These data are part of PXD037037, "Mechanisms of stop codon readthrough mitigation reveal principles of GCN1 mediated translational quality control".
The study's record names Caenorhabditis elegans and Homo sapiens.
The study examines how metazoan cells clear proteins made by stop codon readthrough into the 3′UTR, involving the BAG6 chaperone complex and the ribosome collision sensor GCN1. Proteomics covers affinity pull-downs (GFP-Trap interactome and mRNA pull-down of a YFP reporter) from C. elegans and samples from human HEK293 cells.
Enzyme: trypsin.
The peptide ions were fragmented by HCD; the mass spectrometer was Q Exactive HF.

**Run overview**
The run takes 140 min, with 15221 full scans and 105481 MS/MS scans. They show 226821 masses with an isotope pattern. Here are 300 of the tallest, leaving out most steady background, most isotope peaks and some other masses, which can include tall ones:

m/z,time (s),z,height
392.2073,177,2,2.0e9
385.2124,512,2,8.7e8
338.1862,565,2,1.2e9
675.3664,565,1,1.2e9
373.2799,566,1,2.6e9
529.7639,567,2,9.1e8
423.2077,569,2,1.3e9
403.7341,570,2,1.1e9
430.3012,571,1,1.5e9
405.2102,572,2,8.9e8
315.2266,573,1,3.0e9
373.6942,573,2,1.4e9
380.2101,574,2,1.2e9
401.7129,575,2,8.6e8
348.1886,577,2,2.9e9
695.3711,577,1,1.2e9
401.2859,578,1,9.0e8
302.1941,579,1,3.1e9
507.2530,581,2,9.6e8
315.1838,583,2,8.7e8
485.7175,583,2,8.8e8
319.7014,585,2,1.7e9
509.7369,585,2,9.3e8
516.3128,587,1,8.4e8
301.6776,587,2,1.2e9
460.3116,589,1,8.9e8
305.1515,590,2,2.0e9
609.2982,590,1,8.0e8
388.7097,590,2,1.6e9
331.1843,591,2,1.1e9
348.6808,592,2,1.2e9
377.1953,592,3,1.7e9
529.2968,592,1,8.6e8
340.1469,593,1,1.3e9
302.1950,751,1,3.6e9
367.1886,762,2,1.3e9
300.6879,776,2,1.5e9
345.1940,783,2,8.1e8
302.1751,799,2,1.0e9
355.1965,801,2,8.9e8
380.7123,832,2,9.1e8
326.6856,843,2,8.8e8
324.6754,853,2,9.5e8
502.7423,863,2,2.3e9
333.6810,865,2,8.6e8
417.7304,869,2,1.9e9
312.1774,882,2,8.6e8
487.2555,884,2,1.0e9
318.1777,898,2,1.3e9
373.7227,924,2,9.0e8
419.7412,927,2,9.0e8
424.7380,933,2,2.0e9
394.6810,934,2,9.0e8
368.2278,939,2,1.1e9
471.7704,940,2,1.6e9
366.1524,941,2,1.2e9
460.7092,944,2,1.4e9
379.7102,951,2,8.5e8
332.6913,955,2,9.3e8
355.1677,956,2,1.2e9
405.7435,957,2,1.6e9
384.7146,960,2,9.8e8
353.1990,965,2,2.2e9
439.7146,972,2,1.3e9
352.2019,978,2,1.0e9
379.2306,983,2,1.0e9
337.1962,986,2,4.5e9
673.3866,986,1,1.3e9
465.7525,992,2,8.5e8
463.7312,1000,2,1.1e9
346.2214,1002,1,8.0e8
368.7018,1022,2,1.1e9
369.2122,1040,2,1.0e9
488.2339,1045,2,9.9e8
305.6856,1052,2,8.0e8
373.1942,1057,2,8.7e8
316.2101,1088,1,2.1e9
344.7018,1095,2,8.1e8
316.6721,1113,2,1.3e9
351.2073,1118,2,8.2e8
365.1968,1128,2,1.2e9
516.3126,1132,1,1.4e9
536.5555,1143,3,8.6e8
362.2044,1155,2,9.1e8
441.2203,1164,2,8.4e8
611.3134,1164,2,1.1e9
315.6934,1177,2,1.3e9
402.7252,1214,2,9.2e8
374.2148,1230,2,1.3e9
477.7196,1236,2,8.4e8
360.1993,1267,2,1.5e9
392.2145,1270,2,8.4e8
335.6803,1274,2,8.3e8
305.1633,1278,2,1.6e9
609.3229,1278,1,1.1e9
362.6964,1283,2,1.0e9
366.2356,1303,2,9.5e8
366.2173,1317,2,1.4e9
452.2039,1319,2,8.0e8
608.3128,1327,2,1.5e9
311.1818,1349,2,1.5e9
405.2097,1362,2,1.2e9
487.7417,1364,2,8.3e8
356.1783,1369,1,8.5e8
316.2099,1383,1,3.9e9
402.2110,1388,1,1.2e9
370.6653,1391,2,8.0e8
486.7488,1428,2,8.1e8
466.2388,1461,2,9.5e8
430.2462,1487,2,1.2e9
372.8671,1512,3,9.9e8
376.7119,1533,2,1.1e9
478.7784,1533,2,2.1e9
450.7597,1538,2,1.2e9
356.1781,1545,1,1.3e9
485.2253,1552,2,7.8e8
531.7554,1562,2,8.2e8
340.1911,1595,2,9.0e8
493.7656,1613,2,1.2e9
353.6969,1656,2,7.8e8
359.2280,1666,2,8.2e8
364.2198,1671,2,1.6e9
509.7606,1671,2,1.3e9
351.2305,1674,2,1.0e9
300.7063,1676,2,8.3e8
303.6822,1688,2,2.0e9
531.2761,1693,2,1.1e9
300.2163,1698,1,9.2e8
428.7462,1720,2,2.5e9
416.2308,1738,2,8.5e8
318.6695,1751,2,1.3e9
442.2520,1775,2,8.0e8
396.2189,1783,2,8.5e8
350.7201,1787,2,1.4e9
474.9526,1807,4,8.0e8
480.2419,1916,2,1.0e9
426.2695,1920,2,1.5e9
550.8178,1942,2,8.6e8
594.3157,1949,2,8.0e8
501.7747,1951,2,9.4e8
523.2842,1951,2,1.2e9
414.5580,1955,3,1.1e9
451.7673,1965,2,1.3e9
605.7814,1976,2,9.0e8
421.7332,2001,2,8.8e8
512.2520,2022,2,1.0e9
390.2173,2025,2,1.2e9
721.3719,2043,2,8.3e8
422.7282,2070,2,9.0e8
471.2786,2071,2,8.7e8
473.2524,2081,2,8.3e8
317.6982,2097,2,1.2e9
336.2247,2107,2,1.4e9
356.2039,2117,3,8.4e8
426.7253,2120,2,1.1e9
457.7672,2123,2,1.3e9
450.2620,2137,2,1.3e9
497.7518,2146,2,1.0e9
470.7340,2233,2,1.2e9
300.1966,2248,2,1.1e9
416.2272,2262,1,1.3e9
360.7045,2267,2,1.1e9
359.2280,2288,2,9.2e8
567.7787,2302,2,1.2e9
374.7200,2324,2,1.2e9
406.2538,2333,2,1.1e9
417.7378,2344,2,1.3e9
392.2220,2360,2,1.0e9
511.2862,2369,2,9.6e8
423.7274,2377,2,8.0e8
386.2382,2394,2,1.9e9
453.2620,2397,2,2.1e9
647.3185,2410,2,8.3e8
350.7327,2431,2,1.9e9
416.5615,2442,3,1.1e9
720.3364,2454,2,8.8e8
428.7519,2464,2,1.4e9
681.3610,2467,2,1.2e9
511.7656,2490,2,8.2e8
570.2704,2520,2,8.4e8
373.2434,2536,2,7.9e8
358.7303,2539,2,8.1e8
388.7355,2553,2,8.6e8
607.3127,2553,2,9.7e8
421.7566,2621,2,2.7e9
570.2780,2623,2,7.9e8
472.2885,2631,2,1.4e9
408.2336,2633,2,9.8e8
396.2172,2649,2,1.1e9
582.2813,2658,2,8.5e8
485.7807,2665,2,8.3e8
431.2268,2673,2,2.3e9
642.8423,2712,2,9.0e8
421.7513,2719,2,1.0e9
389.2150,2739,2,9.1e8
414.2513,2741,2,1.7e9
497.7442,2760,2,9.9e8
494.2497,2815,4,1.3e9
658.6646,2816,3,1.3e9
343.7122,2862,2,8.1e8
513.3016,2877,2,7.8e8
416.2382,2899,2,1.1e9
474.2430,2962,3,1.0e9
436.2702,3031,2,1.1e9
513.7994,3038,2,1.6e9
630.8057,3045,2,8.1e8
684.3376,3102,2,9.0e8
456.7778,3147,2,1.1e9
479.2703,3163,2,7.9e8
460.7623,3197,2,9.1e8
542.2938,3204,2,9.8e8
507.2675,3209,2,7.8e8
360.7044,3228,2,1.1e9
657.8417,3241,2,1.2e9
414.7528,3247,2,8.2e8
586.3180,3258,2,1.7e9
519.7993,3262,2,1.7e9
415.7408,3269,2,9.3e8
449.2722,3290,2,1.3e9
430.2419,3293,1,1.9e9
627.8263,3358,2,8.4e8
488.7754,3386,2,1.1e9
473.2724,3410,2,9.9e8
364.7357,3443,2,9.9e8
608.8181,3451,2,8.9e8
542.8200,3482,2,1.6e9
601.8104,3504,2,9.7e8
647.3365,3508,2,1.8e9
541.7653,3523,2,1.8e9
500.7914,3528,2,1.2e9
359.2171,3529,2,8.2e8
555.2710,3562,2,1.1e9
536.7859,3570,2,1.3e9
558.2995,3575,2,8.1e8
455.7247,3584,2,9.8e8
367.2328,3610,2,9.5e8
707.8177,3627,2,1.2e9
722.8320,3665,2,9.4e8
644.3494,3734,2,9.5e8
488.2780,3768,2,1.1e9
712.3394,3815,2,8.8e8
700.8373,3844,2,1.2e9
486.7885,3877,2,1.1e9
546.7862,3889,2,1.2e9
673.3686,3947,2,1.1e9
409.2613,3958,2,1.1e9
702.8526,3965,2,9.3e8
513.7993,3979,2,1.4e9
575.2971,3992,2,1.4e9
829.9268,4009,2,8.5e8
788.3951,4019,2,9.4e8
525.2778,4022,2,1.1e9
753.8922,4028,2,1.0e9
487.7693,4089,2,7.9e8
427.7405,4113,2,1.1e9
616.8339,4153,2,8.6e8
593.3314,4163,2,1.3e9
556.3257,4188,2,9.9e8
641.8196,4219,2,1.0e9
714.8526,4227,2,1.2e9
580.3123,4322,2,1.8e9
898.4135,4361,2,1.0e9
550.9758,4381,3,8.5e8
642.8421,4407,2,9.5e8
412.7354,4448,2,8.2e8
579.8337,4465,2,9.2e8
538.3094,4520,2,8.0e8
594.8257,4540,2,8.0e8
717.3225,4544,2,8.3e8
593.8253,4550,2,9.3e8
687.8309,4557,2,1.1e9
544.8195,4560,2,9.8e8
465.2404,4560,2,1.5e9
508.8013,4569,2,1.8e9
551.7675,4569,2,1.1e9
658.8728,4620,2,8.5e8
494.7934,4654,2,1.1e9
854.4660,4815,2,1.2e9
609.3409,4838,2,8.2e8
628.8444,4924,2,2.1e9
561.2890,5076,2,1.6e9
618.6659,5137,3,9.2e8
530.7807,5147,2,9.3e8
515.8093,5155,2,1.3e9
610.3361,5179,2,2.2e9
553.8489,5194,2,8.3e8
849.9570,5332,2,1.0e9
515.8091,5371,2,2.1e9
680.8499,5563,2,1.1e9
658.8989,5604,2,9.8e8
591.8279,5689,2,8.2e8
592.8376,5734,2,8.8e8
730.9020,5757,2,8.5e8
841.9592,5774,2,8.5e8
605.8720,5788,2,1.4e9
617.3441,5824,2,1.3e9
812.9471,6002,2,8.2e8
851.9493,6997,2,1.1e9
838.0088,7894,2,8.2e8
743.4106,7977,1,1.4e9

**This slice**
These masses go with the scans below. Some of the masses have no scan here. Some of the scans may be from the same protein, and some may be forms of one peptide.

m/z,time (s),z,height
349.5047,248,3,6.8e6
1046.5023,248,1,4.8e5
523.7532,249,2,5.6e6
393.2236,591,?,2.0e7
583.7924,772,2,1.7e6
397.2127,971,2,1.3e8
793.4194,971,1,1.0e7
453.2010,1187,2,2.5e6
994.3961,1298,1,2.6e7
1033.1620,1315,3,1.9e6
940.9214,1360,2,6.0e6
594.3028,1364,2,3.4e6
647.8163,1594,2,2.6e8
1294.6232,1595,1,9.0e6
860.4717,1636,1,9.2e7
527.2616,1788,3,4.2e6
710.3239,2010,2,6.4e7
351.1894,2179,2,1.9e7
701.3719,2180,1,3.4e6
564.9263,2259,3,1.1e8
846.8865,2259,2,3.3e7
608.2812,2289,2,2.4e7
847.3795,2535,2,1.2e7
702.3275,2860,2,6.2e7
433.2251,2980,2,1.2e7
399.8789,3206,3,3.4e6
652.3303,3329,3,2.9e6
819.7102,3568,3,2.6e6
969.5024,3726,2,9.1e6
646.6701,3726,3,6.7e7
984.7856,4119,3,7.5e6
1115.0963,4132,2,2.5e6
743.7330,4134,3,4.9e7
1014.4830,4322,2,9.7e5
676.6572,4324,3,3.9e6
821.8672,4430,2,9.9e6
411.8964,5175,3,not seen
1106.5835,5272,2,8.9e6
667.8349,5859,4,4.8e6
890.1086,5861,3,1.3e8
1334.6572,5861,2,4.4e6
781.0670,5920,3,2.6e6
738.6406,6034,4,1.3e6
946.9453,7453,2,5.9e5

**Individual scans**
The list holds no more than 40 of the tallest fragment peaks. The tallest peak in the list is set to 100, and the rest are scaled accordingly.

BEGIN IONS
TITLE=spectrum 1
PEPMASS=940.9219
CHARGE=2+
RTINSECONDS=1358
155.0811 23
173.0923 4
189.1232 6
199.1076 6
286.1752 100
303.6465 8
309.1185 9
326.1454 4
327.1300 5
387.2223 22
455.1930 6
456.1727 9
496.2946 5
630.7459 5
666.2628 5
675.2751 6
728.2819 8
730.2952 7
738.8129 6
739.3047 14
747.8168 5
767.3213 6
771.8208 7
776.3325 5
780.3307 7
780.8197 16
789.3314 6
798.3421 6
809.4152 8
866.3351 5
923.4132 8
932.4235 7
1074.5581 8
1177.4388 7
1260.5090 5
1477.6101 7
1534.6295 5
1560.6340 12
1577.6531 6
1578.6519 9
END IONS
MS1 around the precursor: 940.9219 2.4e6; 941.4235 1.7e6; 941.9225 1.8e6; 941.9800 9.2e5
Match: QSQEASN[Deamidated]HSSHTAQTPGI, 0.45; or QSQEASNHSSHTAQ[Deamidated]TPGI, 0.05
These differ only in where the modification sits.
From: Large ribosomal subunit protein bL17m (MRPL17, Q9NRX2, Homo sapiens), if the peptide is right
Fragment annotation, taking the likeliest candidate: y3 at 286.1752 | PG internal at 155.0811 | y4 at 387.2223 | b14-17(2+) at 739.3047 | b4-17 at 456.1727 | b15-17 at 1578.6519 | b7-18 at 728.2819 | b14-17 at 1477.6101 | b11-17 at 1177.4388 | p-17(2+) at 932.4235 | TP internal at 199.1076 | b15-18 at 1577.6531 | y2 at 189.1232 | b15(2+) at 798.3421 | b13-17(2+) at 675.2751 | b14-18(2+) at 738.8129 | b4-18 at 455.1930 | b15-18(2+) at 789.3314 | b14(2+) at 747.8168 | b8-17 at 866.3351 | b3-17 at 327.1300 | b3-18 at 326.1454 | TA internal at 173.0923

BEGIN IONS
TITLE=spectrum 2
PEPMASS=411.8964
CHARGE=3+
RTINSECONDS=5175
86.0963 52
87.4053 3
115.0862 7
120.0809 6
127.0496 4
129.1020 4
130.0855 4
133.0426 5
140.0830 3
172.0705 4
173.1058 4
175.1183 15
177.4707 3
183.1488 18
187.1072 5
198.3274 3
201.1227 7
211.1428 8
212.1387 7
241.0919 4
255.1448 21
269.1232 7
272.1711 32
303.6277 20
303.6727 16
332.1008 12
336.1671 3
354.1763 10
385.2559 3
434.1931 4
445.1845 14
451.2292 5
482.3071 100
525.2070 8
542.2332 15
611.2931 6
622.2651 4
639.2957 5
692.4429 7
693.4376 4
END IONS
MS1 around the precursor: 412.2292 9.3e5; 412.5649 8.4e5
Match: GNC[Carbamidomethyl]LPPLPLPR, 0.99
From: Large ribosomal subunit protein bL17m (MRPL17, Q9NRX2, Homo sapiens)
Fragment annotation: y4 at 482.3071 | immonium L/I at 86.0963 | y2 at 272.1711 | y2-17 at 255.1448 | LP-28 internal at 183.1488 | y1 at 175.1183 | b5 at 542.2332 | b4 at 445.1845 | b3 at 332.1008 | b5-17 at 525.2070 | LP internal at 211.1428 | y6 at 692.4429 | a6 at 611.2931 | b6 at 639.2957 | immonium C(cam) at 133.0426 | b2 at 172.0705 | b6-17 at 622.2651 | y3 at 385.2559

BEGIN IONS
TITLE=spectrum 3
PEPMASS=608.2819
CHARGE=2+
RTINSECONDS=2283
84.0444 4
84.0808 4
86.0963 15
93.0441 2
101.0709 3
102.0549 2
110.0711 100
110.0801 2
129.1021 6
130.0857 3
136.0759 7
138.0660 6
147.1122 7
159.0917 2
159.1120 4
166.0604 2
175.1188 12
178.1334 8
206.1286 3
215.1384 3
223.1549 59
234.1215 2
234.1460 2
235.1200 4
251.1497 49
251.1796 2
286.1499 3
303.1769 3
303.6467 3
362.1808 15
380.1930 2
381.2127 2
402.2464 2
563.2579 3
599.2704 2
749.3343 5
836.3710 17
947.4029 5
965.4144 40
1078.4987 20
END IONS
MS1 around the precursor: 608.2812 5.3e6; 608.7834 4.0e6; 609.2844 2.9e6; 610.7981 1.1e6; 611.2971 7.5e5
Match: HLESWC[Carbamidomethyl]VQ[Deamidated]R, 0.30
From: NADH dehydrogenase [ubiquinone] 1 beta subcomplex subunit 9 (NDUFB9, Q9Y6M9, Homo sapiens), if the peptide is right
Fragment annotation: immonium H at 110.0711 | a2 at 223.1549 | b2 at 251.1497 | y7 at 965.4144 | y8 at 1078.4987 | y6 at 836.3710 | b3-18 at 362.1808 | immonium L/I at 86.0963 | y1 at 175.1188 | y7-18 at 947.4029 | y5 at 749.3343 | immonium E-18 at 84.0444 | y2-18 at 286.1499 | y4 at 563.2579 | b3 at 380.1930 | p-18(2+) at 599.2704 | immonium E at 102.0549 | immonium W at 159.0917

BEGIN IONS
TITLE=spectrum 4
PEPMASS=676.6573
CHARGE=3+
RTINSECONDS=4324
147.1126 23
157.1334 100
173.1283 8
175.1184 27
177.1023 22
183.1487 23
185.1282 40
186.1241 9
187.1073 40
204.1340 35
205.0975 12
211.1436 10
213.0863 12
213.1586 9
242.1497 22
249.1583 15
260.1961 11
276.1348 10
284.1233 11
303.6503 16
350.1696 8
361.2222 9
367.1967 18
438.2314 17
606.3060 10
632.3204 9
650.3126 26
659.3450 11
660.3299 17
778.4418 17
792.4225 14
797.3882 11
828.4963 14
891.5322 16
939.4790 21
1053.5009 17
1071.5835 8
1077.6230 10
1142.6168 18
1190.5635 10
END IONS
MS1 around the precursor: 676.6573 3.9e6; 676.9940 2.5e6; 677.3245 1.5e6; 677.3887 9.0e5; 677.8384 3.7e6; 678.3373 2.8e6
Match: ALGFASYGAHGAQFPDAYGK, 0.99
From: Transmembrane protein 256 (TMEM256, Q8N2U0, Homo sapiens)
Fragment annotation: a2 at 157.1334 | b2 at 185.1282 | y2-17 at 187.1073 | y2 at 204.1340 | y6 at 650.3126 | y1 at 147.1126 | GF-28 internal at 177.1023 | b3 at 242.1497 | y3 at 367.1967 | y4 at 438.2314 | y10 at 1053.5009 | PD internal at 213.0863 | GF internal at 205.0975 | PDA internal at 284.1233 | y7 at 797.3882 | y11 at 1190.5635 | QF internal at 276.1348 | y2-18 at 186.1241 | y3-17 at 350.1696

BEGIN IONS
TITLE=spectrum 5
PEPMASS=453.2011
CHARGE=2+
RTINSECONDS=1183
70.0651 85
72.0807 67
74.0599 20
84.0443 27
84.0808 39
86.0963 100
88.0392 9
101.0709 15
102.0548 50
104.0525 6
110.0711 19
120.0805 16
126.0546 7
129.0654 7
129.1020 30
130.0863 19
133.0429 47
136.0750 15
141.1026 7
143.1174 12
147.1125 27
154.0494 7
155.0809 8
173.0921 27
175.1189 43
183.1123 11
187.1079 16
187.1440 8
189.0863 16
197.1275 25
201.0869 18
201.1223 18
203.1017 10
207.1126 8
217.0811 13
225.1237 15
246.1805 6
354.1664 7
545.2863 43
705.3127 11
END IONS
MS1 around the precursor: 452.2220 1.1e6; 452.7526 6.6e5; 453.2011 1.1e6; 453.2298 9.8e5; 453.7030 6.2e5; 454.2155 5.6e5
Match: AEC[Carbamidomethyl]PLC[Carbamidomethyl]R, 0.85
From: Peroxisome biogenesis factor 10 (PEX10, O60683, Homo sapiens)
Fragment annotation: immonium L/I at 86.0963 | immonium P at 70.0651 | immonium E at 102.0548 | immonium C(cam) at 133.0429 | y4 at 545.2863 | y1 at 175.1189 | a2 at 173.0921 | immonium E-18 at 84.0443 | b2 at 201.0869 | y5 at 705.3127

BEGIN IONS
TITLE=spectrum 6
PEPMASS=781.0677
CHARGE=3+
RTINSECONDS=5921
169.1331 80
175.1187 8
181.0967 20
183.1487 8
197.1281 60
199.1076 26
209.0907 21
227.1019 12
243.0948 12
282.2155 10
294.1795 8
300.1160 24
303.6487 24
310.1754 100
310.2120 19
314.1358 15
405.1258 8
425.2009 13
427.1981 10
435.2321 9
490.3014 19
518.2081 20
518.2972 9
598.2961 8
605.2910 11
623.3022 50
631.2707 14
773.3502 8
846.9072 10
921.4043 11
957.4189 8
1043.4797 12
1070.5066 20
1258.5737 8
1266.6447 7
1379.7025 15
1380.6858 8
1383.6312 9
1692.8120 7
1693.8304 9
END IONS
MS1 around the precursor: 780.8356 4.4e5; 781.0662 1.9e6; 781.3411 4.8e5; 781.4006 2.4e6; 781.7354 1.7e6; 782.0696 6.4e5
Match: EPIPVLPTVHYNMGGIPTN[Deamidated]YK, 0.90
From: Succinate dehydrogenase [ubiquinone] flavoprotein subunit, mitochondrial (SDHA, P31040, Homo sapiens)
Fragment annotation: y2 at 310.1754 | y5 at 623.3022 | a2 at 199.1076 | b2-18 at 209.0907 | IPV internal at 310.2120 | PTN[Deamidated] internal at 314.1358 | y3 at 425.2009 | b2 at 227.1019 | y5-18 at 605.2910 | y15(2+) at 846.9072 | b5-18 at 518.2972 | PTVH internal at 435.2321 | y11 at 1258.5737 | PTVHY internal at 598.2961 | y15 at 1692.8120

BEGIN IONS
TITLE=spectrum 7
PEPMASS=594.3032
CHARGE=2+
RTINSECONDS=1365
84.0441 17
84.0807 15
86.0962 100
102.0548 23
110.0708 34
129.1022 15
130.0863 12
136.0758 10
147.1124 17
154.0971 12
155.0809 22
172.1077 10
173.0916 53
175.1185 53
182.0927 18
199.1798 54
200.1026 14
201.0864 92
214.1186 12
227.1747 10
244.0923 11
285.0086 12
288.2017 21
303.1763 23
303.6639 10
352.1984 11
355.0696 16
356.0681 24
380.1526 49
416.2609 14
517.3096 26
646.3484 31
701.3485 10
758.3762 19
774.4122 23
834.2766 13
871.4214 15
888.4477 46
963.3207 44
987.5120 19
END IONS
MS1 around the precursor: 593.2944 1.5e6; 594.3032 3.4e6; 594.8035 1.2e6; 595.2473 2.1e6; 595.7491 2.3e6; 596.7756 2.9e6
Match: AEVNQETIQR, 0.99
From: SS18-like protein 2 (SS18L2, Q9UHA2, Homo sapiens)
Fragment annotation: immonium L/I at 86.0962 | b2 at 201.0864 | y1 at 175.1185 | a2 at 173.0916 | y7 at 888.4477 | y5 at 646.3484 | y4 at 517.3096 | y6 at 774.4122 | immonium E at 102.0548 | y2 at 303.1763 | y8 at 987.5120 | immonium E-18 at 84.0441 | y7-17 at 871.4214 | y3 at 416.2609 | VN internal at 214.1186

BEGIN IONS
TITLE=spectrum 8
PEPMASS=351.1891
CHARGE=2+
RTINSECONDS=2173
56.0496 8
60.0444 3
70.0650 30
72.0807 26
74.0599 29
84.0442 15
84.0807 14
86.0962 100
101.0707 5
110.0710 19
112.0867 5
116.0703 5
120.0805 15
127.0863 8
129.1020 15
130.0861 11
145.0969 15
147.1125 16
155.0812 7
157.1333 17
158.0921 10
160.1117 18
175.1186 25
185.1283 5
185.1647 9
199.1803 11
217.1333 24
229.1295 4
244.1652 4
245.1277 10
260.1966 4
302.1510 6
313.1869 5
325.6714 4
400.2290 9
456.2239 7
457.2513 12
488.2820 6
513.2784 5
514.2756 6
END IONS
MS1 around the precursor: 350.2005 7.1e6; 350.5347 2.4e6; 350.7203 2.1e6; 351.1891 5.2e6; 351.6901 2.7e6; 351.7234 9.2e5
Match: PGFPGAR, 0.90
From: Collagen alpha-1(I) chain (COL1A1, P02452, Homo sapiens) (or a close relative)
Fragment annotation: immonium P at 70.0650 | y1 at 175.1186 | immonium F at 120.0805 | y1-17 at 158.0921 | y4 at 400.2290 | a2 at 127.0863 | b5 at 456.2239 | b2 at 155.0812 | b3 at 302.1510 | immonium R-17 at 112.0867 | y2-17 at 229.1295

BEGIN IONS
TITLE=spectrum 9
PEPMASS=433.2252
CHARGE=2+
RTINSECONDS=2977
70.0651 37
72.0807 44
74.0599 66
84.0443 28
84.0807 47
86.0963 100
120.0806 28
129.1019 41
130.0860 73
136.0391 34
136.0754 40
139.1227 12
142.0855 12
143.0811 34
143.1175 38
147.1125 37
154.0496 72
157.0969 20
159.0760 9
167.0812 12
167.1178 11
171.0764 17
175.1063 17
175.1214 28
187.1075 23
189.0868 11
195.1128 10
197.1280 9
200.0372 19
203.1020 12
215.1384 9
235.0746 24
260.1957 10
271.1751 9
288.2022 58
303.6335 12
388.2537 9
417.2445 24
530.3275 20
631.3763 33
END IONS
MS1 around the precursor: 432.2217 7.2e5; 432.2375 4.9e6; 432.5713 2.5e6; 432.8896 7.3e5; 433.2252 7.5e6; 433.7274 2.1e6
Match: SM[Oxidation]TLEIR, 0.99
From: Succinate dehydrogenase [ubiquinone] flavoprotein subunit, mitochondrial (SDHA, P31040, Homo sapiens)
Fragment annotation: immonium L/I at 86.0963 | immonium T at 74.0599 | y2 at 288.2022 | y5 at 631.3763 | y1 at 175.1214 | immonium E-18 at 84.0443 | y3 at 417.2445 | b2 at 235.0746 | y4 at 530.3275 | b2-64 at 171.0764 | y2-17 at 271.1751

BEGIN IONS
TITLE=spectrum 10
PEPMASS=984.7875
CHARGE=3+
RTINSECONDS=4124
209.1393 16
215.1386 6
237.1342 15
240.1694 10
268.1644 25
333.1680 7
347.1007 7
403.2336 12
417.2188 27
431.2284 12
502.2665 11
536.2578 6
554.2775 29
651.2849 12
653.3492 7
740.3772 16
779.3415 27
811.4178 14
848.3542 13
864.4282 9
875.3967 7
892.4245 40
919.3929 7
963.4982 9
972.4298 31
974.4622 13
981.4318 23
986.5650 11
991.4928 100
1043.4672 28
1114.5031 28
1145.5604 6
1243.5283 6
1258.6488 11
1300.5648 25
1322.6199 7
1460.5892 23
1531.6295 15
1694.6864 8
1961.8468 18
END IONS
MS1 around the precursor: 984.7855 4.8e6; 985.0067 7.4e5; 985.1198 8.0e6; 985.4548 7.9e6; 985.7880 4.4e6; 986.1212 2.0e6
Match: none found

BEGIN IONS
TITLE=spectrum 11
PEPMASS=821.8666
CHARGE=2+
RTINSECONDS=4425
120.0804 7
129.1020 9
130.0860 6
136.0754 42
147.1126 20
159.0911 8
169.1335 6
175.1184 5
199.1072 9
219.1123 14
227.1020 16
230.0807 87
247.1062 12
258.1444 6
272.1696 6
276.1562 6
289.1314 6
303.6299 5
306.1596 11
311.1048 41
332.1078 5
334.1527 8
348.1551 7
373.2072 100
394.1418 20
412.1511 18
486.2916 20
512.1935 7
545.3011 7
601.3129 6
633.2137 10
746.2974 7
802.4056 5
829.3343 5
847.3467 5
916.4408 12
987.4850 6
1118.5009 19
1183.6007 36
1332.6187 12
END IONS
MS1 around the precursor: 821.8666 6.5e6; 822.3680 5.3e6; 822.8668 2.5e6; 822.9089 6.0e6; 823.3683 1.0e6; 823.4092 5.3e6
Match: YM[Oxidation]TISDEWDIPEK, 0.99
From: Eukaryotic translation initiation factor 3 subunit B (EIF3B, P55884, Homo sapiens)
Fragment annotation: y3 at 373.2072 | immonium Y at 136.0754 | b2 at 311.1048 | b3-18 at 394.1418 | y1 at 147.1126 | y4 at 486.2916 | y9 at 1118.5009 | b3 at 412.1511 | PE internal at 227.1020 | y7 at 916.4408 | b2-64 at 247.1062 | y11 at 1332.6187 | y1-18 at 129.1020 | PE-28 internal at 199.1072 | immonium W at 159.0911 | b3-64 at 348.1551 | y2 at 276.1562 | y2-18 at 258.1444 | y1-17 at 130.0860 | y5 at 601.3129 | SDE internal at 332.1078

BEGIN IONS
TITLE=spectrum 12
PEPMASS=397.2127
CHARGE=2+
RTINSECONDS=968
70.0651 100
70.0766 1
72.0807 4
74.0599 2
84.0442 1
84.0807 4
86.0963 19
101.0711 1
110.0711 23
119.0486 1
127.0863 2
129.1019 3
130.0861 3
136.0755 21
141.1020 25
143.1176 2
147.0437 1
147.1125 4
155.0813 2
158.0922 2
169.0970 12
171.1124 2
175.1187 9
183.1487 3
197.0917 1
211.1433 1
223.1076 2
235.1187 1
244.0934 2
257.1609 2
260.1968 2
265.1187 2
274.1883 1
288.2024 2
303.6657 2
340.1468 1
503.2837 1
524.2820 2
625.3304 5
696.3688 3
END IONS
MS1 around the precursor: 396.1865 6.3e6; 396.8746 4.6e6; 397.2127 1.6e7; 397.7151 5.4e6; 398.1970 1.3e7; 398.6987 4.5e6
Match: PATSYVR, 0.98
From: Large ribosomal subunit protein eL28 (RPL28, P46779, Homo sapiens)
Fragment annotation: immonium P at 70.0651 | a2 at 141.1020 | immonium Y at 136.0755 | b2 at 169.0970 | y1 at 175.1187 | y5 at 625.3304 | immonium V at 72.0807 | y6 at 696.3688 | immonium T at 74.0599 | y4 at 524.2820 | y2-17 at 257.1609 | y1-17 at 158.0922 | y2 at 274.1883

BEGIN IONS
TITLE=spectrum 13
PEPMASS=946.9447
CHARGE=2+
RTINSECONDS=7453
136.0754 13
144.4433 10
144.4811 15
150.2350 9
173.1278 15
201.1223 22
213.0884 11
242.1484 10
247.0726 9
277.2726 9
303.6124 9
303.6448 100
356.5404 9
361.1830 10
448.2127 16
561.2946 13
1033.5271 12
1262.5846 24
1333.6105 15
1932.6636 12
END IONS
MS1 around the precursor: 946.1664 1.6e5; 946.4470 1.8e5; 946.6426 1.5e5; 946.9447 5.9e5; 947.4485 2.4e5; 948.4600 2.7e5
Match: SLMDLANDAC[Carbamidomethyl]QLLSGER, 0.90
From: DNA polymerase subunit gamma-1 (POLG, P54098, Homo sapiens)
Fragment annotation: y11 at 1262.5846 | b2 at 201.1223 | y4 at 448.2127 | y12 at 1333.6105 | a2 at 173.1278 | y5 at 561.2946 | y9 at 1033.5271 | y3 at 361.1830

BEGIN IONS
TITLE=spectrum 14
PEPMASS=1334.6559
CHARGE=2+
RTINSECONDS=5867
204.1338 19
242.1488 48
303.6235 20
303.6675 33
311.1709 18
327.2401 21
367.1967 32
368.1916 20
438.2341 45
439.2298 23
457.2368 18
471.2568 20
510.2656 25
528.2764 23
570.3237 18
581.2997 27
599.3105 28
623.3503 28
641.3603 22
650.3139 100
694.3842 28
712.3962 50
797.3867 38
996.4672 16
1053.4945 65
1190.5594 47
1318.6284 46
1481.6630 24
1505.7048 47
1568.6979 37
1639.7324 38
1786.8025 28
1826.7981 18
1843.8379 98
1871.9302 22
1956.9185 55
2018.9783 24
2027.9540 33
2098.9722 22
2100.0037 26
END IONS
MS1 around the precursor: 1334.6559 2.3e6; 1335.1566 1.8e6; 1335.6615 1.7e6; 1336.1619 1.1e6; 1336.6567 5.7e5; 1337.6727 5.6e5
Relative to scan 4, this peptide measures about 640.35 Da heavier. Shared peaks include that scan's y2, y3, y4, y6, y7, y10 and y11.
Match: LGALSGAAALGFASYGAHGAQFPDAYGK, 0.99
From: Transmembrane protein 256 (TMEM256, Q8N2U0, Homo sapiens)
Fragment annotation: y6 at 650.3139 | y18 at 1843.8379 | y10 at 1053.4945 | y19 at 1956.9185 | b9 at 712.3962 | b3 at 242.1488 | y11 at 1190.5594 | y13 at 1318.6284 | y4 at 438.2341 | y16 at 1639.7324 | y7 at 797.3867 | y15 at 1568.6979 | y20 at 2027.9540 | y3 at 367.1967 | y17 at 1786.8025 | b9-18 at 694.3842 | b8-18 at 623.3503 | y14 at 1481.6630 | b22 at 2018.9783 | b21 at 1871.9302 | y21 at 2098.9722 | b8 at 641.3603 | y2 at 204.1338 | y18-17 at 1826.7981 | b7 at 570.3237 | y9 at 996.4672

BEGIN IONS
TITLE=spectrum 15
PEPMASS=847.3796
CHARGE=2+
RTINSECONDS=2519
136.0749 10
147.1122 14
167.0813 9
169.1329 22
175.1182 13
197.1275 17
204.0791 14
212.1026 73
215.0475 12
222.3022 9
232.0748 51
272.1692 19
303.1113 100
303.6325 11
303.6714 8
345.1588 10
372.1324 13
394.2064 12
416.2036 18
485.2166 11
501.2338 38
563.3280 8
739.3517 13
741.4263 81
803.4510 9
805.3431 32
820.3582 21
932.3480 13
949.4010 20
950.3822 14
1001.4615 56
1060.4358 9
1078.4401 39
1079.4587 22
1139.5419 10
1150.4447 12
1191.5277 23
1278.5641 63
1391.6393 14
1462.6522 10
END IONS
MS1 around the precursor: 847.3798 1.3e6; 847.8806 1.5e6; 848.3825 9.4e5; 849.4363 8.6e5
Match: AC[Carbamidomethyl]ALSIEESC[Carbamidomethyl]R[Deamidated]PGDK, 0.85
From: Succinate dehydrogenase [ubiquinone] flavoprotein subunit, mitochondrial (SDHA, P31040, Homo sapiens)
Fragment annotation: b3 at 303.1113 | b2 at 232.0748 | y9 at 1078.4401 | y10 at 1191.5277 | y7 at 820.3582 | y8 at 949.4010 | a2 at 204.0791 | y12 at 1391.6393 | y1 at 147.1122 | b5-18 at 485.2166 | C[Carbamidomethyl]AL internal at 345.1588 | y9-18 at 1060.4358

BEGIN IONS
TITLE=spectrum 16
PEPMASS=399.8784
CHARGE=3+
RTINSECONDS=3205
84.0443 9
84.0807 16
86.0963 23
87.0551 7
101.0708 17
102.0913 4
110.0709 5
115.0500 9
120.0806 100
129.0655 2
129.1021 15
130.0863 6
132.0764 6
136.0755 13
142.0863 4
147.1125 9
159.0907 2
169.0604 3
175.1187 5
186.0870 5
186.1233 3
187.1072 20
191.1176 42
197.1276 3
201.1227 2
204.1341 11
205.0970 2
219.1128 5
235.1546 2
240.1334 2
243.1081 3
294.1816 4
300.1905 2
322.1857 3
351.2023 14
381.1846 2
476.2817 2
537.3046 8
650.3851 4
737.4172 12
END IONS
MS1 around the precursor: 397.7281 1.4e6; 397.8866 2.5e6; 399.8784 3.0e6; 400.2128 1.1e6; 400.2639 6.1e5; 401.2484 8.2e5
Match: AFGGQSLK[Carboxymethyl]FGK, 0.75
From: Succinate dehydrogenase [ubiquinone] flavoprotein subunit, mitochondrial (SDHA, P31040, Homo sapiens), if the peptide is right
Fragment annotation: immonium F at 120.0806 | a2 at 191.1176 | immonium L/I at 86.0963 | y2-17 at 187.1072 | immonium Q at 101.0708 | immonium K-17 at 84.0807 | y1-18 at 129.1021 | y3 at 351.2023 | y6 at 737.4172 | y2 at 204.1341 | immonium Q-17 at 84.0443 | GG internal at 115.0500 | y1 at 147.1125 | y4 at 537.3046 | GG-28 internal at 87.0551 | y1-17 at 130.0863 | b2 at 219.1128 | GQ internal at 186.0870 | y5 at 650.3851 | y2-18 at 186.1233 | GGQ internal at 243.1081 | SL internal at 201.1227 | FG internal at 205.0970 | LK[Carboxymethyl] internal at 300.1905

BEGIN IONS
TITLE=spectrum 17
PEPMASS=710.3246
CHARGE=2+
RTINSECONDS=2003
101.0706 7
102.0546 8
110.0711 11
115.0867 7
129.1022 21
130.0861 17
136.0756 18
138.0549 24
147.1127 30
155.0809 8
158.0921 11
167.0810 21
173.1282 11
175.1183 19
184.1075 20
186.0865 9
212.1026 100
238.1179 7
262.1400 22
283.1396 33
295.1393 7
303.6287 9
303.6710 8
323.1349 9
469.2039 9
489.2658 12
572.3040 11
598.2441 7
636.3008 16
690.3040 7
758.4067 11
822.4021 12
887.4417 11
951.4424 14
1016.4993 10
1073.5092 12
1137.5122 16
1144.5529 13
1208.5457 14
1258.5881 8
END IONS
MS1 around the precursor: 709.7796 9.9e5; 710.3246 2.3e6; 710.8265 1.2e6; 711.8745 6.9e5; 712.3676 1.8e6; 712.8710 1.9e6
Match: PNAGEESVM[Oxidation]NLDK, 0.99
From: Succinate dehydrogenase [ubiquinone] flavoprotein subunit, mitochondrial (SDHA, P31040, Homo sapiens)
Fragment annotation: b2 at 212.1026 | b3 at 283.1396 | y1 at 147.1127 | y2 at 262.1400 | y1-18 at 129.1022 | a2 at 184.1075 | y1-17 at 130.0861 | y10 at 1137.5122 | y5 at 636.3008 | y8 at 951.4424 | y11 at 1208.5457 | y11-64 at 1144.5529 | y10-64 at 1073.5092 | y4 at 489.2658 | y7 at 822.4021 | y8-64 at 887.4417 | y7-64 at 758.4067 | NA-28 internal at 158.0921 | y5-64 at 572.3040 | NA internal at 186.0865 | b5 at 469.2039 | b4-17 at 323.1349 | y12-64 at 1258.5881 | immonium E at 102.0546 | b6 at 598.2441

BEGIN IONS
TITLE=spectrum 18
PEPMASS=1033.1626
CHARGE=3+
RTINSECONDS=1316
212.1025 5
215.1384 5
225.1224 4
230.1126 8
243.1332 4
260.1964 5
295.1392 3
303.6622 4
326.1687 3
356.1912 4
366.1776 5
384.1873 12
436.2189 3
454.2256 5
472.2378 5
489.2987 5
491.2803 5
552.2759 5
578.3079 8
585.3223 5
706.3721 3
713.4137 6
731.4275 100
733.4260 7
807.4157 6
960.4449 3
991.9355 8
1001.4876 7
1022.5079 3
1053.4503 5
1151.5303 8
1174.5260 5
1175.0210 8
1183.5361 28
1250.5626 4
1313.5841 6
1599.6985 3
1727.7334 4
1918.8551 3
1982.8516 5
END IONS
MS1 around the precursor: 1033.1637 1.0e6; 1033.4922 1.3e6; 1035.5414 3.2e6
Match: no reliable match

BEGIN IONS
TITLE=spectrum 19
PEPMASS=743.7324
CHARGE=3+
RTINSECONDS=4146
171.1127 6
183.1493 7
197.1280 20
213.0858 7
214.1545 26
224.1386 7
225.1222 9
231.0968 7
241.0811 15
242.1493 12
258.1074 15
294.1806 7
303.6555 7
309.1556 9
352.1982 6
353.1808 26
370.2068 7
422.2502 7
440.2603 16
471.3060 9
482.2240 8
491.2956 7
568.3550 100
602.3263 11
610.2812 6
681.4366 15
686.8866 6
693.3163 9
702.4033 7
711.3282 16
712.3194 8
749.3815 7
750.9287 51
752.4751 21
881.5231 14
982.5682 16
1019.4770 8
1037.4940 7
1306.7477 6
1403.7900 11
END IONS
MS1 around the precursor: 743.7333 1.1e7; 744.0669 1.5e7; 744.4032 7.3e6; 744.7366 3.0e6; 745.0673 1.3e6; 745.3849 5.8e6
Match: QLQEETPPGGPLTEALPPARK, 0.99
From: NADH dehydrogenase [ubiquinone] 1 beta subcomplex subunit 9 (NDUFB9, Q9Y6M9, Homo sapiens)
Fragment annotation: y5 at 568.3550 | y15(2+) at 750.9287 | b3-17 at 353.1808 | a2 at 214.1545 | y7 at 752.4751 | b6-18 at 711.3282 | y9 at 982.5682 | y6 at 681.4366 | QE internal at 258.1074 | y8 at 881.5231 | b2 at 242.1493 | y14 at 1403.7900 | PPGG internal at 309.1556 | y4 at 471.3060 | b2-17 at 225.1222 | b4-17 at 482.2240 | b10-18 at 1019.4770 | b6-17 at 712.3194 | ET internal at 231.0968 | ET-18 internal at 213.0858 | b3 at 370.2068 | y14(2+) at 702.4033 | b10 at 1037.4940 | PPAR internal at 422.2502 | b2-18 at 224.1386 | b5-18 at 610.2812 | b3-18 at 352.1982 | y13 at 1306.7477

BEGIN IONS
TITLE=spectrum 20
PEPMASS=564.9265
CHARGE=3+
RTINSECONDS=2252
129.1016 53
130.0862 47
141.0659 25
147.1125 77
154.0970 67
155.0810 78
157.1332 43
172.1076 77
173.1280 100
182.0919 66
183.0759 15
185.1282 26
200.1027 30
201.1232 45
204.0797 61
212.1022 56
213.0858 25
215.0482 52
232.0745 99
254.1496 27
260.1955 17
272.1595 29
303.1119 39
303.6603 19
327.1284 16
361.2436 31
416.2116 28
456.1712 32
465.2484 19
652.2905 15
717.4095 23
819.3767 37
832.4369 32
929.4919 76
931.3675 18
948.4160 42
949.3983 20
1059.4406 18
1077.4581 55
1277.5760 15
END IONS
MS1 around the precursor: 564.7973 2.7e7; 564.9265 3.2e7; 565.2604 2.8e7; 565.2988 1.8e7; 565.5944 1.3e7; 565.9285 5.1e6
Against scan 15, the neutral mass is about 0.99 Da lighter. Shared peaks include scan 15's b2, b3 and y1. Moved by the same mass: that scan's y7 to 819.3767, y8 to 948.4160, y9 to 1077.4581.
Match: AC[Carbamidomethyl]ALSIEESC[Carbamidomethyl]RPGDK, 0.99
From: Succinate dehydrogenase [ubiquinone] flavoprotein subunit, mitochondrial (SDHA, P31040, Homo sapiens)
Fragment annotation: b2 at 232.0745 | y1 at 147.1125 | a2 at 204.0797 | y9 at 1077.4581 | y1-18 at 129.1016 | y1-17 at 130.0862 | y8 at 948.4160 | b3 at 303.1119 | y7 at 819.3767 | ALS internal at 272.1595 | y4 at 416.2116 | ALS-18 internal at 254.1496 | y9-18 at 1059.4406
Probable second peptide in the scan: QAPDNEITIK (2+), giving b2 at 200.1027 | y2 at 260.1955 | y3 at 361.2436 | y6 at 717.4095 | y7 at 832.4369 | y8 at 929.4919

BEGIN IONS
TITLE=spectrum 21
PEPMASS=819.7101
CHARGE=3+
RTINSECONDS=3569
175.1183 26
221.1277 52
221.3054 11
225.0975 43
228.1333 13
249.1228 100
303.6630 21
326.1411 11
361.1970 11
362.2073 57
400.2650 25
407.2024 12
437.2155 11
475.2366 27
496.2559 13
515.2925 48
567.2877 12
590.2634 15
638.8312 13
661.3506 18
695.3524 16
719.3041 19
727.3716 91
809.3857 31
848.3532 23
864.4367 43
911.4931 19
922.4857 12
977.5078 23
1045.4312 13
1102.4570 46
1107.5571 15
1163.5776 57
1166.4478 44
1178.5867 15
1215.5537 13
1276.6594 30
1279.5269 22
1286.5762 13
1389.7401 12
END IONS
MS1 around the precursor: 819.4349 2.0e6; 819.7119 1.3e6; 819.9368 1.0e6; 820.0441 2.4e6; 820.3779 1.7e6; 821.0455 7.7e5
Match: SHTVAAQGGINAALGNM[Oxidation]EEDNWR, 0.99
From: Succinate dehydrogenase [ubiquinone] flavoprotein subunit, mitochondrial (SDHA, P31040, Homo sapiens)
Fragment annotation: y9-64 at 1102.4570 | y9 at 1166.4478 | b2 at 225.0975 | b9 at 809.3857 | y3 at 475.2366 | y1 at 175.1183 | y6 at 848.3532 | y10 at 1279.5269 | y5 at 719.3041 | b7 at 695.3524 | y4 at 590.2634 | b13 at 1178.5867 | b12 at 1107.5571 | b5 at 496.2559 | y11-64 at 1286.5762 | y8-64 at 1045.4312 | GGI internal at 228.1333 | b6 at 567.2877 | b4-18 at 407.2024 | b10 at 922.4857 | b3 at 326.1411 | y2 at 361.1970
Probable second peptide in the scan: TFIIGELHPDDRPK (2+), giving b2 at 249.1228 | b3 at 362.2073 | y3 at 400.2650 | y4 at 515.2925 | b6 at 661.3506 | y6 at 727.3716 | b8 at 911.4931 | y8 at 977.5078 | y10 at 1163.5776 | y11 at 1276.6594 | y12 at 1389.7401

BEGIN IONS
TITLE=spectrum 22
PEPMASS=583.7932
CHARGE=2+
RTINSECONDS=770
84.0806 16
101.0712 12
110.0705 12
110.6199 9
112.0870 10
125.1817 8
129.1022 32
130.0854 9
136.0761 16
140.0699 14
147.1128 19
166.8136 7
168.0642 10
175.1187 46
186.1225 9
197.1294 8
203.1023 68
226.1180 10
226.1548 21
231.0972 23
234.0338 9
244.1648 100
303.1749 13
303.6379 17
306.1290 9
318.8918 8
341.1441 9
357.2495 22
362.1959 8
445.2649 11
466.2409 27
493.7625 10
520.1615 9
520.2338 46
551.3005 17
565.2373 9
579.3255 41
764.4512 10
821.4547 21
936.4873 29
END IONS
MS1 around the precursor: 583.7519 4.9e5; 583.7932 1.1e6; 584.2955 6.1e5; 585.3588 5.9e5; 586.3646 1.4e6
Match: TEDGK[Carbamidomethyl]IYQR, 0.75
From: Succinate dehydrogenase [ubiquinone] flavoprotein subunit, mitochondrial (SDHA, P31040, Homo sapiens), if the peptide is right
Fragment annotation: a2 at 203.1023 | y1 at 175.1187 | y4 at 579.3255 | y7 at 936.4873 | y3 at 466.2409 | b2 at 231.0972 | y6 at 821.4547 | immonium Y at 136.0761 | y2 at 303.1749 | immonium Q at 101.0712 | immonium R-17 at 112.0870 | y5 at 764.4512

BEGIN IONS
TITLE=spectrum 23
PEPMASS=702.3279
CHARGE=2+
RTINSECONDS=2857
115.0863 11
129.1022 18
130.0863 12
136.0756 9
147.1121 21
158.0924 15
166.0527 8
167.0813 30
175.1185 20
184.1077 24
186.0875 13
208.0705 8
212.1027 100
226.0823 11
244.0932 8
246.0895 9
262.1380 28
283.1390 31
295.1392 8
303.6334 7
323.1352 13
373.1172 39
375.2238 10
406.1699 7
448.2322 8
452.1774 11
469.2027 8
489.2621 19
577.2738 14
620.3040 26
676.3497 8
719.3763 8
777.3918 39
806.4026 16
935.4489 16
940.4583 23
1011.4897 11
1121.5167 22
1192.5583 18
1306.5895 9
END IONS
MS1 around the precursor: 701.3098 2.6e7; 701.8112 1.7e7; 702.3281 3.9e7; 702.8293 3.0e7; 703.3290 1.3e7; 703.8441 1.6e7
Compared with scan 17, the neutral mass is about 15.99 Da lighter. The peaks in common include that scan's b2, b3, b5, y1, y2 and y4. Moved by the same mass: that scan's y5 to 620.3040, y7 to 806.4026, y8 to 935.4489, y10 to 1121.5167, y11 to 1192.5583.
Match: PNAGEESVMNLDK, 0.99
From: Succinate dehydrogenase [ubiquinone] flavoprotein subunit, mitochondrial (SDHA, P31040, Homo sapiens)
Fragment annotation: b2 at 212.1027 | b3 at 283.1390 | y2 at 262.1380 | y5 at 620.3040 | a2 at 184.1077 | y10 at 1121.5167 | y1 at 147.1121 | y4 at 489.2621 | y1-18 at 129.1022 | y11 at 1192.5583 | y7 at 806.4026 | y8 at 935.4489 | NA-28 internal at 158.0924 | NA internal at 186.0875 | b4-17 at 323.1352 | y1-17 at 130.0863 | b5-17 at 452.1774 | y3 at 375.2238 | MN internal at 246.0895 | y12 at 1306.5895 | y6 at 719.3763 | b5 at 469.2027

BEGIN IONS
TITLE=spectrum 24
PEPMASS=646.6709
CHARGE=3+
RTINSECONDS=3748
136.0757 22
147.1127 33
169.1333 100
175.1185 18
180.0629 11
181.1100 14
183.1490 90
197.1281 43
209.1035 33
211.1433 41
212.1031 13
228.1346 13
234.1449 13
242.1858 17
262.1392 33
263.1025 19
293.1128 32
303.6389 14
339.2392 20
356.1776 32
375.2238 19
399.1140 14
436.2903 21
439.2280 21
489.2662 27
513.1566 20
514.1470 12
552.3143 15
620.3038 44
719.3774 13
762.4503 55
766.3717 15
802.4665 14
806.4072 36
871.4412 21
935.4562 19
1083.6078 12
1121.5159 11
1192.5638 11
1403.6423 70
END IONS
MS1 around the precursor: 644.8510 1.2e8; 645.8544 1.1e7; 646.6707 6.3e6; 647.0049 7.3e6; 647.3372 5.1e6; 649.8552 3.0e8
Relative to scan 23, the neutral mass is about 534.35 Da heavier. Recurring here: scan 23's y3, y4, y5, y6, y7, y8, y10 and y11.
Match: VPPIKPNAGEESVMNLDK, 0.99
From: Succinate dehydrogenase [ubiquinone] flavoprotein subunit, mitochondrial (SDHA, P31040, Homo sapiens)
Fragment annotation: a2 at 169.1333 | PI-28 internal at 183.1490 | y13 at 1403.6423 | y5 at 620.3038 | b2 at 197.1281 | PI internal at 211.1433 | y7 at 806.4072 | y2 at 262.1392 | y1 at 147.1127 | y4 at 489.2662 | PPIK internal at 436.2903 | y16(2+) at 871.4412 | PIK internal at 339.2392 | y3 at 375.2238 | y8 at 935.4562 | IK internal at 242.1858 | y14(2+) at 766.3717 | PN internal at 212.1031 | NL internal at 228.1346 | y6 at 719.3774 | y11 at 1192.5638 | y10 at 1121.5159

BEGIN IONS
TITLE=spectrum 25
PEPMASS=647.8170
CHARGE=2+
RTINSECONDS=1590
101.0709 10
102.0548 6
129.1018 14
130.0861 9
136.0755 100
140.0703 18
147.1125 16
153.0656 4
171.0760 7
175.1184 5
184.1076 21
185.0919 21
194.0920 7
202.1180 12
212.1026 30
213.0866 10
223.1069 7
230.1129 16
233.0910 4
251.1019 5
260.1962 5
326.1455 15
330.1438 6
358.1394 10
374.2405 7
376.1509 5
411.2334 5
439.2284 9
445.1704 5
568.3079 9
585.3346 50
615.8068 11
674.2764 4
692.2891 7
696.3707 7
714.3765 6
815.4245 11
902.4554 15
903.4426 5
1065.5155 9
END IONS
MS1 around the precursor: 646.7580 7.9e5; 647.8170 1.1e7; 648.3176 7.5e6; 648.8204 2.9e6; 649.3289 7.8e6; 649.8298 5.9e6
Match: QTYSTEPNNLK, 0.99
From: Large ribosomal subunit protein eL28 (RPL28, P46779, Homo sapiens)
Fragment annotation: immonium Y at 136.0755 | y5 at 585.3346 | b2-18 at 212.1026 | y1 at 147.1125 | b2 at 230.1129 | y8 at 902.4554 | PNN internal at 326.1455 | y1-18 at 129.1018 | a2 at 202.1180 | y7 at 815.4245 | a1 at 101.0709 | b2-17 at 213.0866 | y9 at 1065.5155 | y5-17 at 568.3079 | PNNL internal at 439.2284 | y1-17 at 130.0861 | y6-18 at 696.3707 | YS-28 internal at 223.1069 | b6-18 at 692.2891 | y3 at 374.2405 | immonium E at 102.0548 | y6 at 714.3765 | y2 at 260.1962 | YS internal at 251.1019 | b3-17 at 376.1509 | YS-18 internal at 233.0910

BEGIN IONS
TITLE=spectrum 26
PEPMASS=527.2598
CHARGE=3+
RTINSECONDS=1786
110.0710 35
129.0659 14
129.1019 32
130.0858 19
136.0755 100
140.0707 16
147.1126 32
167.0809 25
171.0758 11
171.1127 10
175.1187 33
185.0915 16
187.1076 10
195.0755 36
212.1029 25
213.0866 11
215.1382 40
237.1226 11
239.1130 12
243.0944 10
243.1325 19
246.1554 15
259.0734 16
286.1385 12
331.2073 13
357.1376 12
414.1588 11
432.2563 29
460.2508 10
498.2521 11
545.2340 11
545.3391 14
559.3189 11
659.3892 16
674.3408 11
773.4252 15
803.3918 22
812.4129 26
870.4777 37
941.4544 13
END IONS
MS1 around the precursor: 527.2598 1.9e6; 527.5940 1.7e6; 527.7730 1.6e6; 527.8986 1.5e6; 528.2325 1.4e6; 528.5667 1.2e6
Relative to scan 25, the neutral mass is about 285.14 Da heavier. Shifted by that mass: that scan's y1 to 432.2563 (y3 here), y2 to 545.3391 (y4 here), y3 to 659.3892 (y5 here), y5 to 870.4777 (y7 here).
Match: QTYSTEPNNLK[Carboxymethyl]AR, 0.75
From: Large ribosomal subunit protein eL28 (RPL28, P46779, Homo sapiens), if the peptide is right
Fragment annotation: immonium Y at 136.0755 | y7 at 870.4777 | y1 at 175.1187 | y3 at 432.2563 | b2-18 at 212.1029 | y5 at 659.3892 | y6 at 773.4252 | y2 at 246.1554 | y4 at 545.3391 | b2-17 at 213.0866

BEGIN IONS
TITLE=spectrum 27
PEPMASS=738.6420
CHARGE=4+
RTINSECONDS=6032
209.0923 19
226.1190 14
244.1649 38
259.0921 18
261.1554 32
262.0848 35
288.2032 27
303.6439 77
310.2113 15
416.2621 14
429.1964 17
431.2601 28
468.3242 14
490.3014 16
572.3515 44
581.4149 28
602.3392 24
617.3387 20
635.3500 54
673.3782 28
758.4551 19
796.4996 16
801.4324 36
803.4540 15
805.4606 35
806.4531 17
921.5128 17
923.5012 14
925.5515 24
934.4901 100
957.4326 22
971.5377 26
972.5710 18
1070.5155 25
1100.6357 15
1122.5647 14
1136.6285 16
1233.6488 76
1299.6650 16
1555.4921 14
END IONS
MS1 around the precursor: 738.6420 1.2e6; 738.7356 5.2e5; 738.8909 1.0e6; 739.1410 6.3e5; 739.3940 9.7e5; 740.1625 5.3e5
Match: EPIPVLPTVHYNMGGIPTNYK[Carboxymethyl]GQVLR, 0.40
From: Succinate dehydrogenase [ubiquinone] flavoprotein subunit, mitochondrial (SDHA, P31040, Homo sapiens), if the peptide is right
Fragment annotation: y10 at 1233.6488 | y5 at 572.3515 | y2 at 288.2032 | y10(2+) at 617.3387 | b2-18 at 209.0923 | y6 at 758.4551 | y7 at 921.5128 | y9 at 1136.6285 | IPV internal at 310.2113

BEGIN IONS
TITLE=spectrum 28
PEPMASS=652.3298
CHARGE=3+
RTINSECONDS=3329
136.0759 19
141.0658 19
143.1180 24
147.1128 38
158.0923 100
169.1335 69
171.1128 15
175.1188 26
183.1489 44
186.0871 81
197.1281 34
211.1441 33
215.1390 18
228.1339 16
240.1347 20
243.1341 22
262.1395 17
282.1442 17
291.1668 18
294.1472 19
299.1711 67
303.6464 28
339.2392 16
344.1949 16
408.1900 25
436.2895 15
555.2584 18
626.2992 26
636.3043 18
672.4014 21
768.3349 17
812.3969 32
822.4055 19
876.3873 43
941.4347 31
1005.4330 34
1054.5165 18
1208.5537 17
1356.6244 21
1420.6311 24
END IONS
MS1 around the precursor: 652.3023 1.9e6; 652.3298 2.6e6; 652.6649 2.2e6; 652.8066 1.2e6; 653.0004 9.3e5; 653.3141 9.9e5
Against scan 24, the neutral mass is about 16.98 Da heavier. Recurring here: that scan's b2, y1 and y2. Moved by the same mass: that scan's y13 to 1420.6311.
Match: VPPIKPN[Deamidated]AGEESVM[Oxidation]NLDK, 0.85
From: Succinate dehydrogenase [ubiquinone] flavoprotein subunit, mitochondrial (SDHA, P31040, Homo sapiens)
Fragment annotation: a2 at 169.1335 | y1 at 147.1128 | b2 at 197.1281 | y13 at 1420.6311 | y13-64 at 1356.6244 | y7 at 822.4055 | y5 at 636.3043 | y11 at 1208.5537 | y2 at 262.1395 | PIK internal at 339.2392

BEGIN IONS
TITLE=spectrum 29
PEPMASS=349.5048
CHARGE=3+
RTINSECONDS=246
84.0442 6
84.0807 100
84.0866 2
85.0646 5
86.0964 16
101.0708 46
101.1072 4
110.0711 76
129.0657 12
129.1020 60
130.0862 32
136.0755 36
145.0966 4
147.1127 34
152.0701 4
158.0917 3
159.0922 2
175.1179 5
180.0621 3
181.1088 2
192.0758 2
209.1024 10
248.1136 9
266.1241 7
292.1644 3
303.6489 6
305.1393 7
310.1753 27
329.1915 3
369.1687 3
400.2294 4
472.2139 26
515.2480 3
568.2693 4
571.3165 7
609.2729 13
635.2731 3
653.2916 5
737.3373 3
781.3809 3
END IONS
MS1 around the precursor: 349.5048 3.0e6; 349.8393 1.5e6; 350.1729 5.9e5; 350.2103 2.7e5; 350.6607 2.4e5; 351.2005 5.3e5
Match: GAHAREDYK, 0.98
From: Succinate dehydrogenase [ubiquinone] flavoprotein subunit, mitochondrial (SDHA, P31040, Homo sapiens)
Fragment annotation: immonium K-17 at 84.0807 | immonium H at 110.0711 | y1-18 at 129.1020 | a2 at 101.0708 | immonium Y at 136.0755 | y1 at 147.1127 | y1-17 at 130.0862 | y2 at 310.1753 | ARED internal at 472.2139 | b2 at 129.0657 | AH internal at 209.1024 | b3-18 at 248.1136 | b3 at 266.1241 | immonium E-18 at 84.0442 | immonium K at 101.1072 | y2-18 at 292.1644 | b7(2+) at 369.1687 | b7 at 737.3373 | y6 at 781.3809 | AH-28 internal at 181.1088

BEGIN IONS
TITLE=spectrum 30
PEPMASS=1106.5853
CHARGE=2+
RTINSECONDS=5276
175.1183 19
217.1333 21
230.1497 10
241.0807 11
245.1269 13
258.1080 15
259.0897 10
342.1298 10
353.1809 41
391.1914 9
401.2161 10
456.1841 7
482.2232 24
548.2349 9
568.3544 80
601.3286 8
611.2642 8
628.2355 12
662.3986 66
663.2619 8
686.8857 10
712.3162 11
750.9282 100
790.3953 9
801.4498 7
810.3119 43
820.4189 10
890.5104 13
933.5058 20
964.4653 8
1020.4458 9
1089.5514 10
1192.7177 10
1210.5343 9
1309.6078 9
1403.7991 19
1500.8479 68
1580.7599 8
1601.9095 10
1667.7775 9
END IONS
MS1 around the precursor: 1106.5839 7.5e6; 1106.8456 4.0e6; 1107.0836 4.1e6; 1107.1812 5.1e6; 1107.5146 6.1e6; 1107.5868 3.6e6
Relative to scan 19, the neutral mass is about 17.02 Da lighter. Recurring here: scan 19's y5, y14 and y15(2+). Moved by the same mass: scan 19's b3 to 353.1809.
Match: [Gln->pyro-Glu]-QLQEETPPGGPLTEALPPARK, 0.90
From: NADH dehydrogenase [ubiquinone] 1 beta subcomplex subunit 9 (NDUFB9, Q9Y6M9, Homo sapiens)
Fragment annotation: y15(2+) at 750.9282 | y5 at 568.3544 | y15 at 1500.8479 | b3 at 353.1809 | b4 at 482.2232 | y14 at 1403.7991 | QE internal at 258.1080 | EE-18 internal at 241.0807 | b6 at 712.3162 | EE internal at 259.0897 | y16 at 1601.9095 | b5 at 611.2642 | y16(2+) at 801.4498
Probable second peptide in the scan: FFDHSGTLVMDAYEPEISR (2+), giving y1 at 175.1183 | y5 at 601.3286 | y8 at 964.4653 | y10 at 1210.5343 | y11 at 1309.6078 | y14 at 1580.7599

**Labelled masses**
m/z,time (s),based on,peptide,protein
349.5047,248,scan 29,GAHAREDYK,SDHA
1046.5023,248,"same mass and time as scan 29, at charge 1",GAHAREDYK,SDHA
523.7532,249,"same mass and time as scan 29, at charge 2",GAHAREDYK,SDHA
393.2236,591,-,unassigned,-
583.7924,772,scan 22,TEDGK[Carbamidomethyl]IYQR (uncertain),"SDHA, if the peptide is right"
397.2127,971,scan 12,PATSYVR,RPL28
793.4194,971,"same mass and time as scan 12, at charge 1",PATSYVR,RPL28
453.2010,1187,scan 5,AEC[Carbamidomethyl]PLC[Carbamidomethyl]R,PEX10
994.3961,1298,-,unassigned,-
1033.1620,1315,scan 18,unassigned,-
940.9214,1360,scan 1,QSQEASN[Deamidated]HSSHTAQTPGI (only a guess),"MRPL17, if the peptide is right"
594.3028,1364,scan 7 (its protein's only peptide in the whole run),AEVNQETIQR,SS18L2 (rests on one peptide)
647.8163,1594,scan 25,QTYSTEPNNLK,RPL28
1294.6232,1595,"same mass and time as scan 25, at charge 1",QTYSTEPNNLK,RPL28
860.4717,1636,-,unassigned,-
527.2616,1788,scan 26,QTYSTEPNNLK[Carboxymethyl]AR (uncertain),"RPL28, if the peptide is right"
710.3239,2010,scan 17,PNAGEESVM[Oxidation]NLDK,SDHA
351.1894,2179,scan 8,PGFPGAR,COL1A1 (or a close relative)
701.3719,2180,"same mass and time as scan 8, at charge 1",PGFPGAR,COL1A1 (or a close relative)
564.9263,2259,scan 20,AC[Carbamidomethyl]ALSIEESC[Carbamidomethyl]RPGDK,SDHA
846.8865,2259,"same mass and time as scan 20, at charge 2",AC[Carbamidomethyl]ALSIEESC[Carbamidomethyl]RPGDK,SDHA
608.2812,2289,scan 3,HLESWC[Carbamidomethyl]VQ[Deamidated]R (only a guess),"NDUFB9, if the peptide is right"
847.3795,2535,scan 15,AC[Carbamidomethyl]ALSIEESC[Carbamidomethyl]R[Deamidated]PGDK,SDHA
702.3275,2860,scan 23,PNAGEESVMNLDK,SDHA
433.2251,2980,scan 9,SM[Oxidation]TLEIR,SDHA
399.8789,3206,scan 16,AFGGQSLK[Carboxymethyl]FGK (uncertain),"SDHA, if the peptide is right"
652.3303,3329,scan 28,VPPIKPN[Deamidated]AGEESVM[Oxidation]NLDK,SDHA
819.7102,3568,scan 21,SHTVAAQGGINAALGNM[Oxidation]EEDNWR,SDHA
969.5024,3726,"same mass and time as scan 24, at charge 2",VPPIKPNAGEESVMNLDK,SDHA
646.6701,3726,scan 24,VPPIKPNAGEESVMNLDK,SDHA
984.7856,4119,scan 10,unassigned,-
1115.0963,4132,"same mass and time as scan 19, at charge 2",QLQEETPPGGPLTEALPPARK,NDUFB9
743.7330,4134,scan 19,QLQEETPPGGPLTEALPPARK,NDUFB9
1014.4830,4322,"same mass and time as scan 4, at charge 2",ALGFASYGAHGAQFPDAYGK,TMEM256
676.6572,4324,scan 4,ALGFASYGAHGAQFPDAYGK,TMEM256
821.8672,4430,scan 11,YM[Oxidation]TISDEWDIPEK,EIF3B
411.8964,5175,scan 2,GNC[Carbamidomethyl]LPPLPLPR,MRPL17
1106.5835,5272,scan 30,[Gln->pyro-Glu]-QLQEETPPGGPLTEALPPARK,NDUFB9
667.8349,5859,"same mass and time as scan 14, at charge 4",LGALSGAAALGFASYGAHGAQFPDAYGK,TMEM256
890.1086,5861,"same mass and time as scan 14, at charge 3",LGALSGAAALGFASYGAHGAQFPDAYGK,TMEM256
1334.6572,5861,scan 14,LGALSGAAALGFASYGAHGAQFPDAYGK,TMEM256
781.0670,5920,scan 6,EPIPVLPTVHYNMGGIPTN[Deamidated]YK,SDHA
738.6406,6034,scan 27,EPIPVLPTVHYNMGGIPTNYK[Carboxymethyl]GQVLR (only a guess),"SDHA, if the peptide is right"
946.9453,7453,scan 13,SLMDLANDAC[Carbamidomethyl]QLLSGER,POLG

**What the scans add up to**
- Scans 4 and 14: 2 peptides of Transmembrane protein 256 (TMEM256, Q8N2U0, Homo sapiens). These scans cover residues 11-38 of its 113 residues.
- Scans 6, 9, 15, 17, 20, 21, 23, 24, 28 and 29: 7 peptides of Succinate dehydrogenase [ubiquinone] flavoprotein subunit, mitochondrial (SDHA, P31040, Homo sapiens). These scans cover residues 98-120, 346-352, 398-418, 466-498 and 590-598 of its 664 residues. Scans 16, 22 and 27 may belong here too.
- Scans 12 and 25: 2 peptides of Large ribosomal subunit protein eL28 (RPL28, P46779, Homo sapiens). These scans cover residues 23-33 and 73-79 of its 137 residues. Scan 26 may belong here too.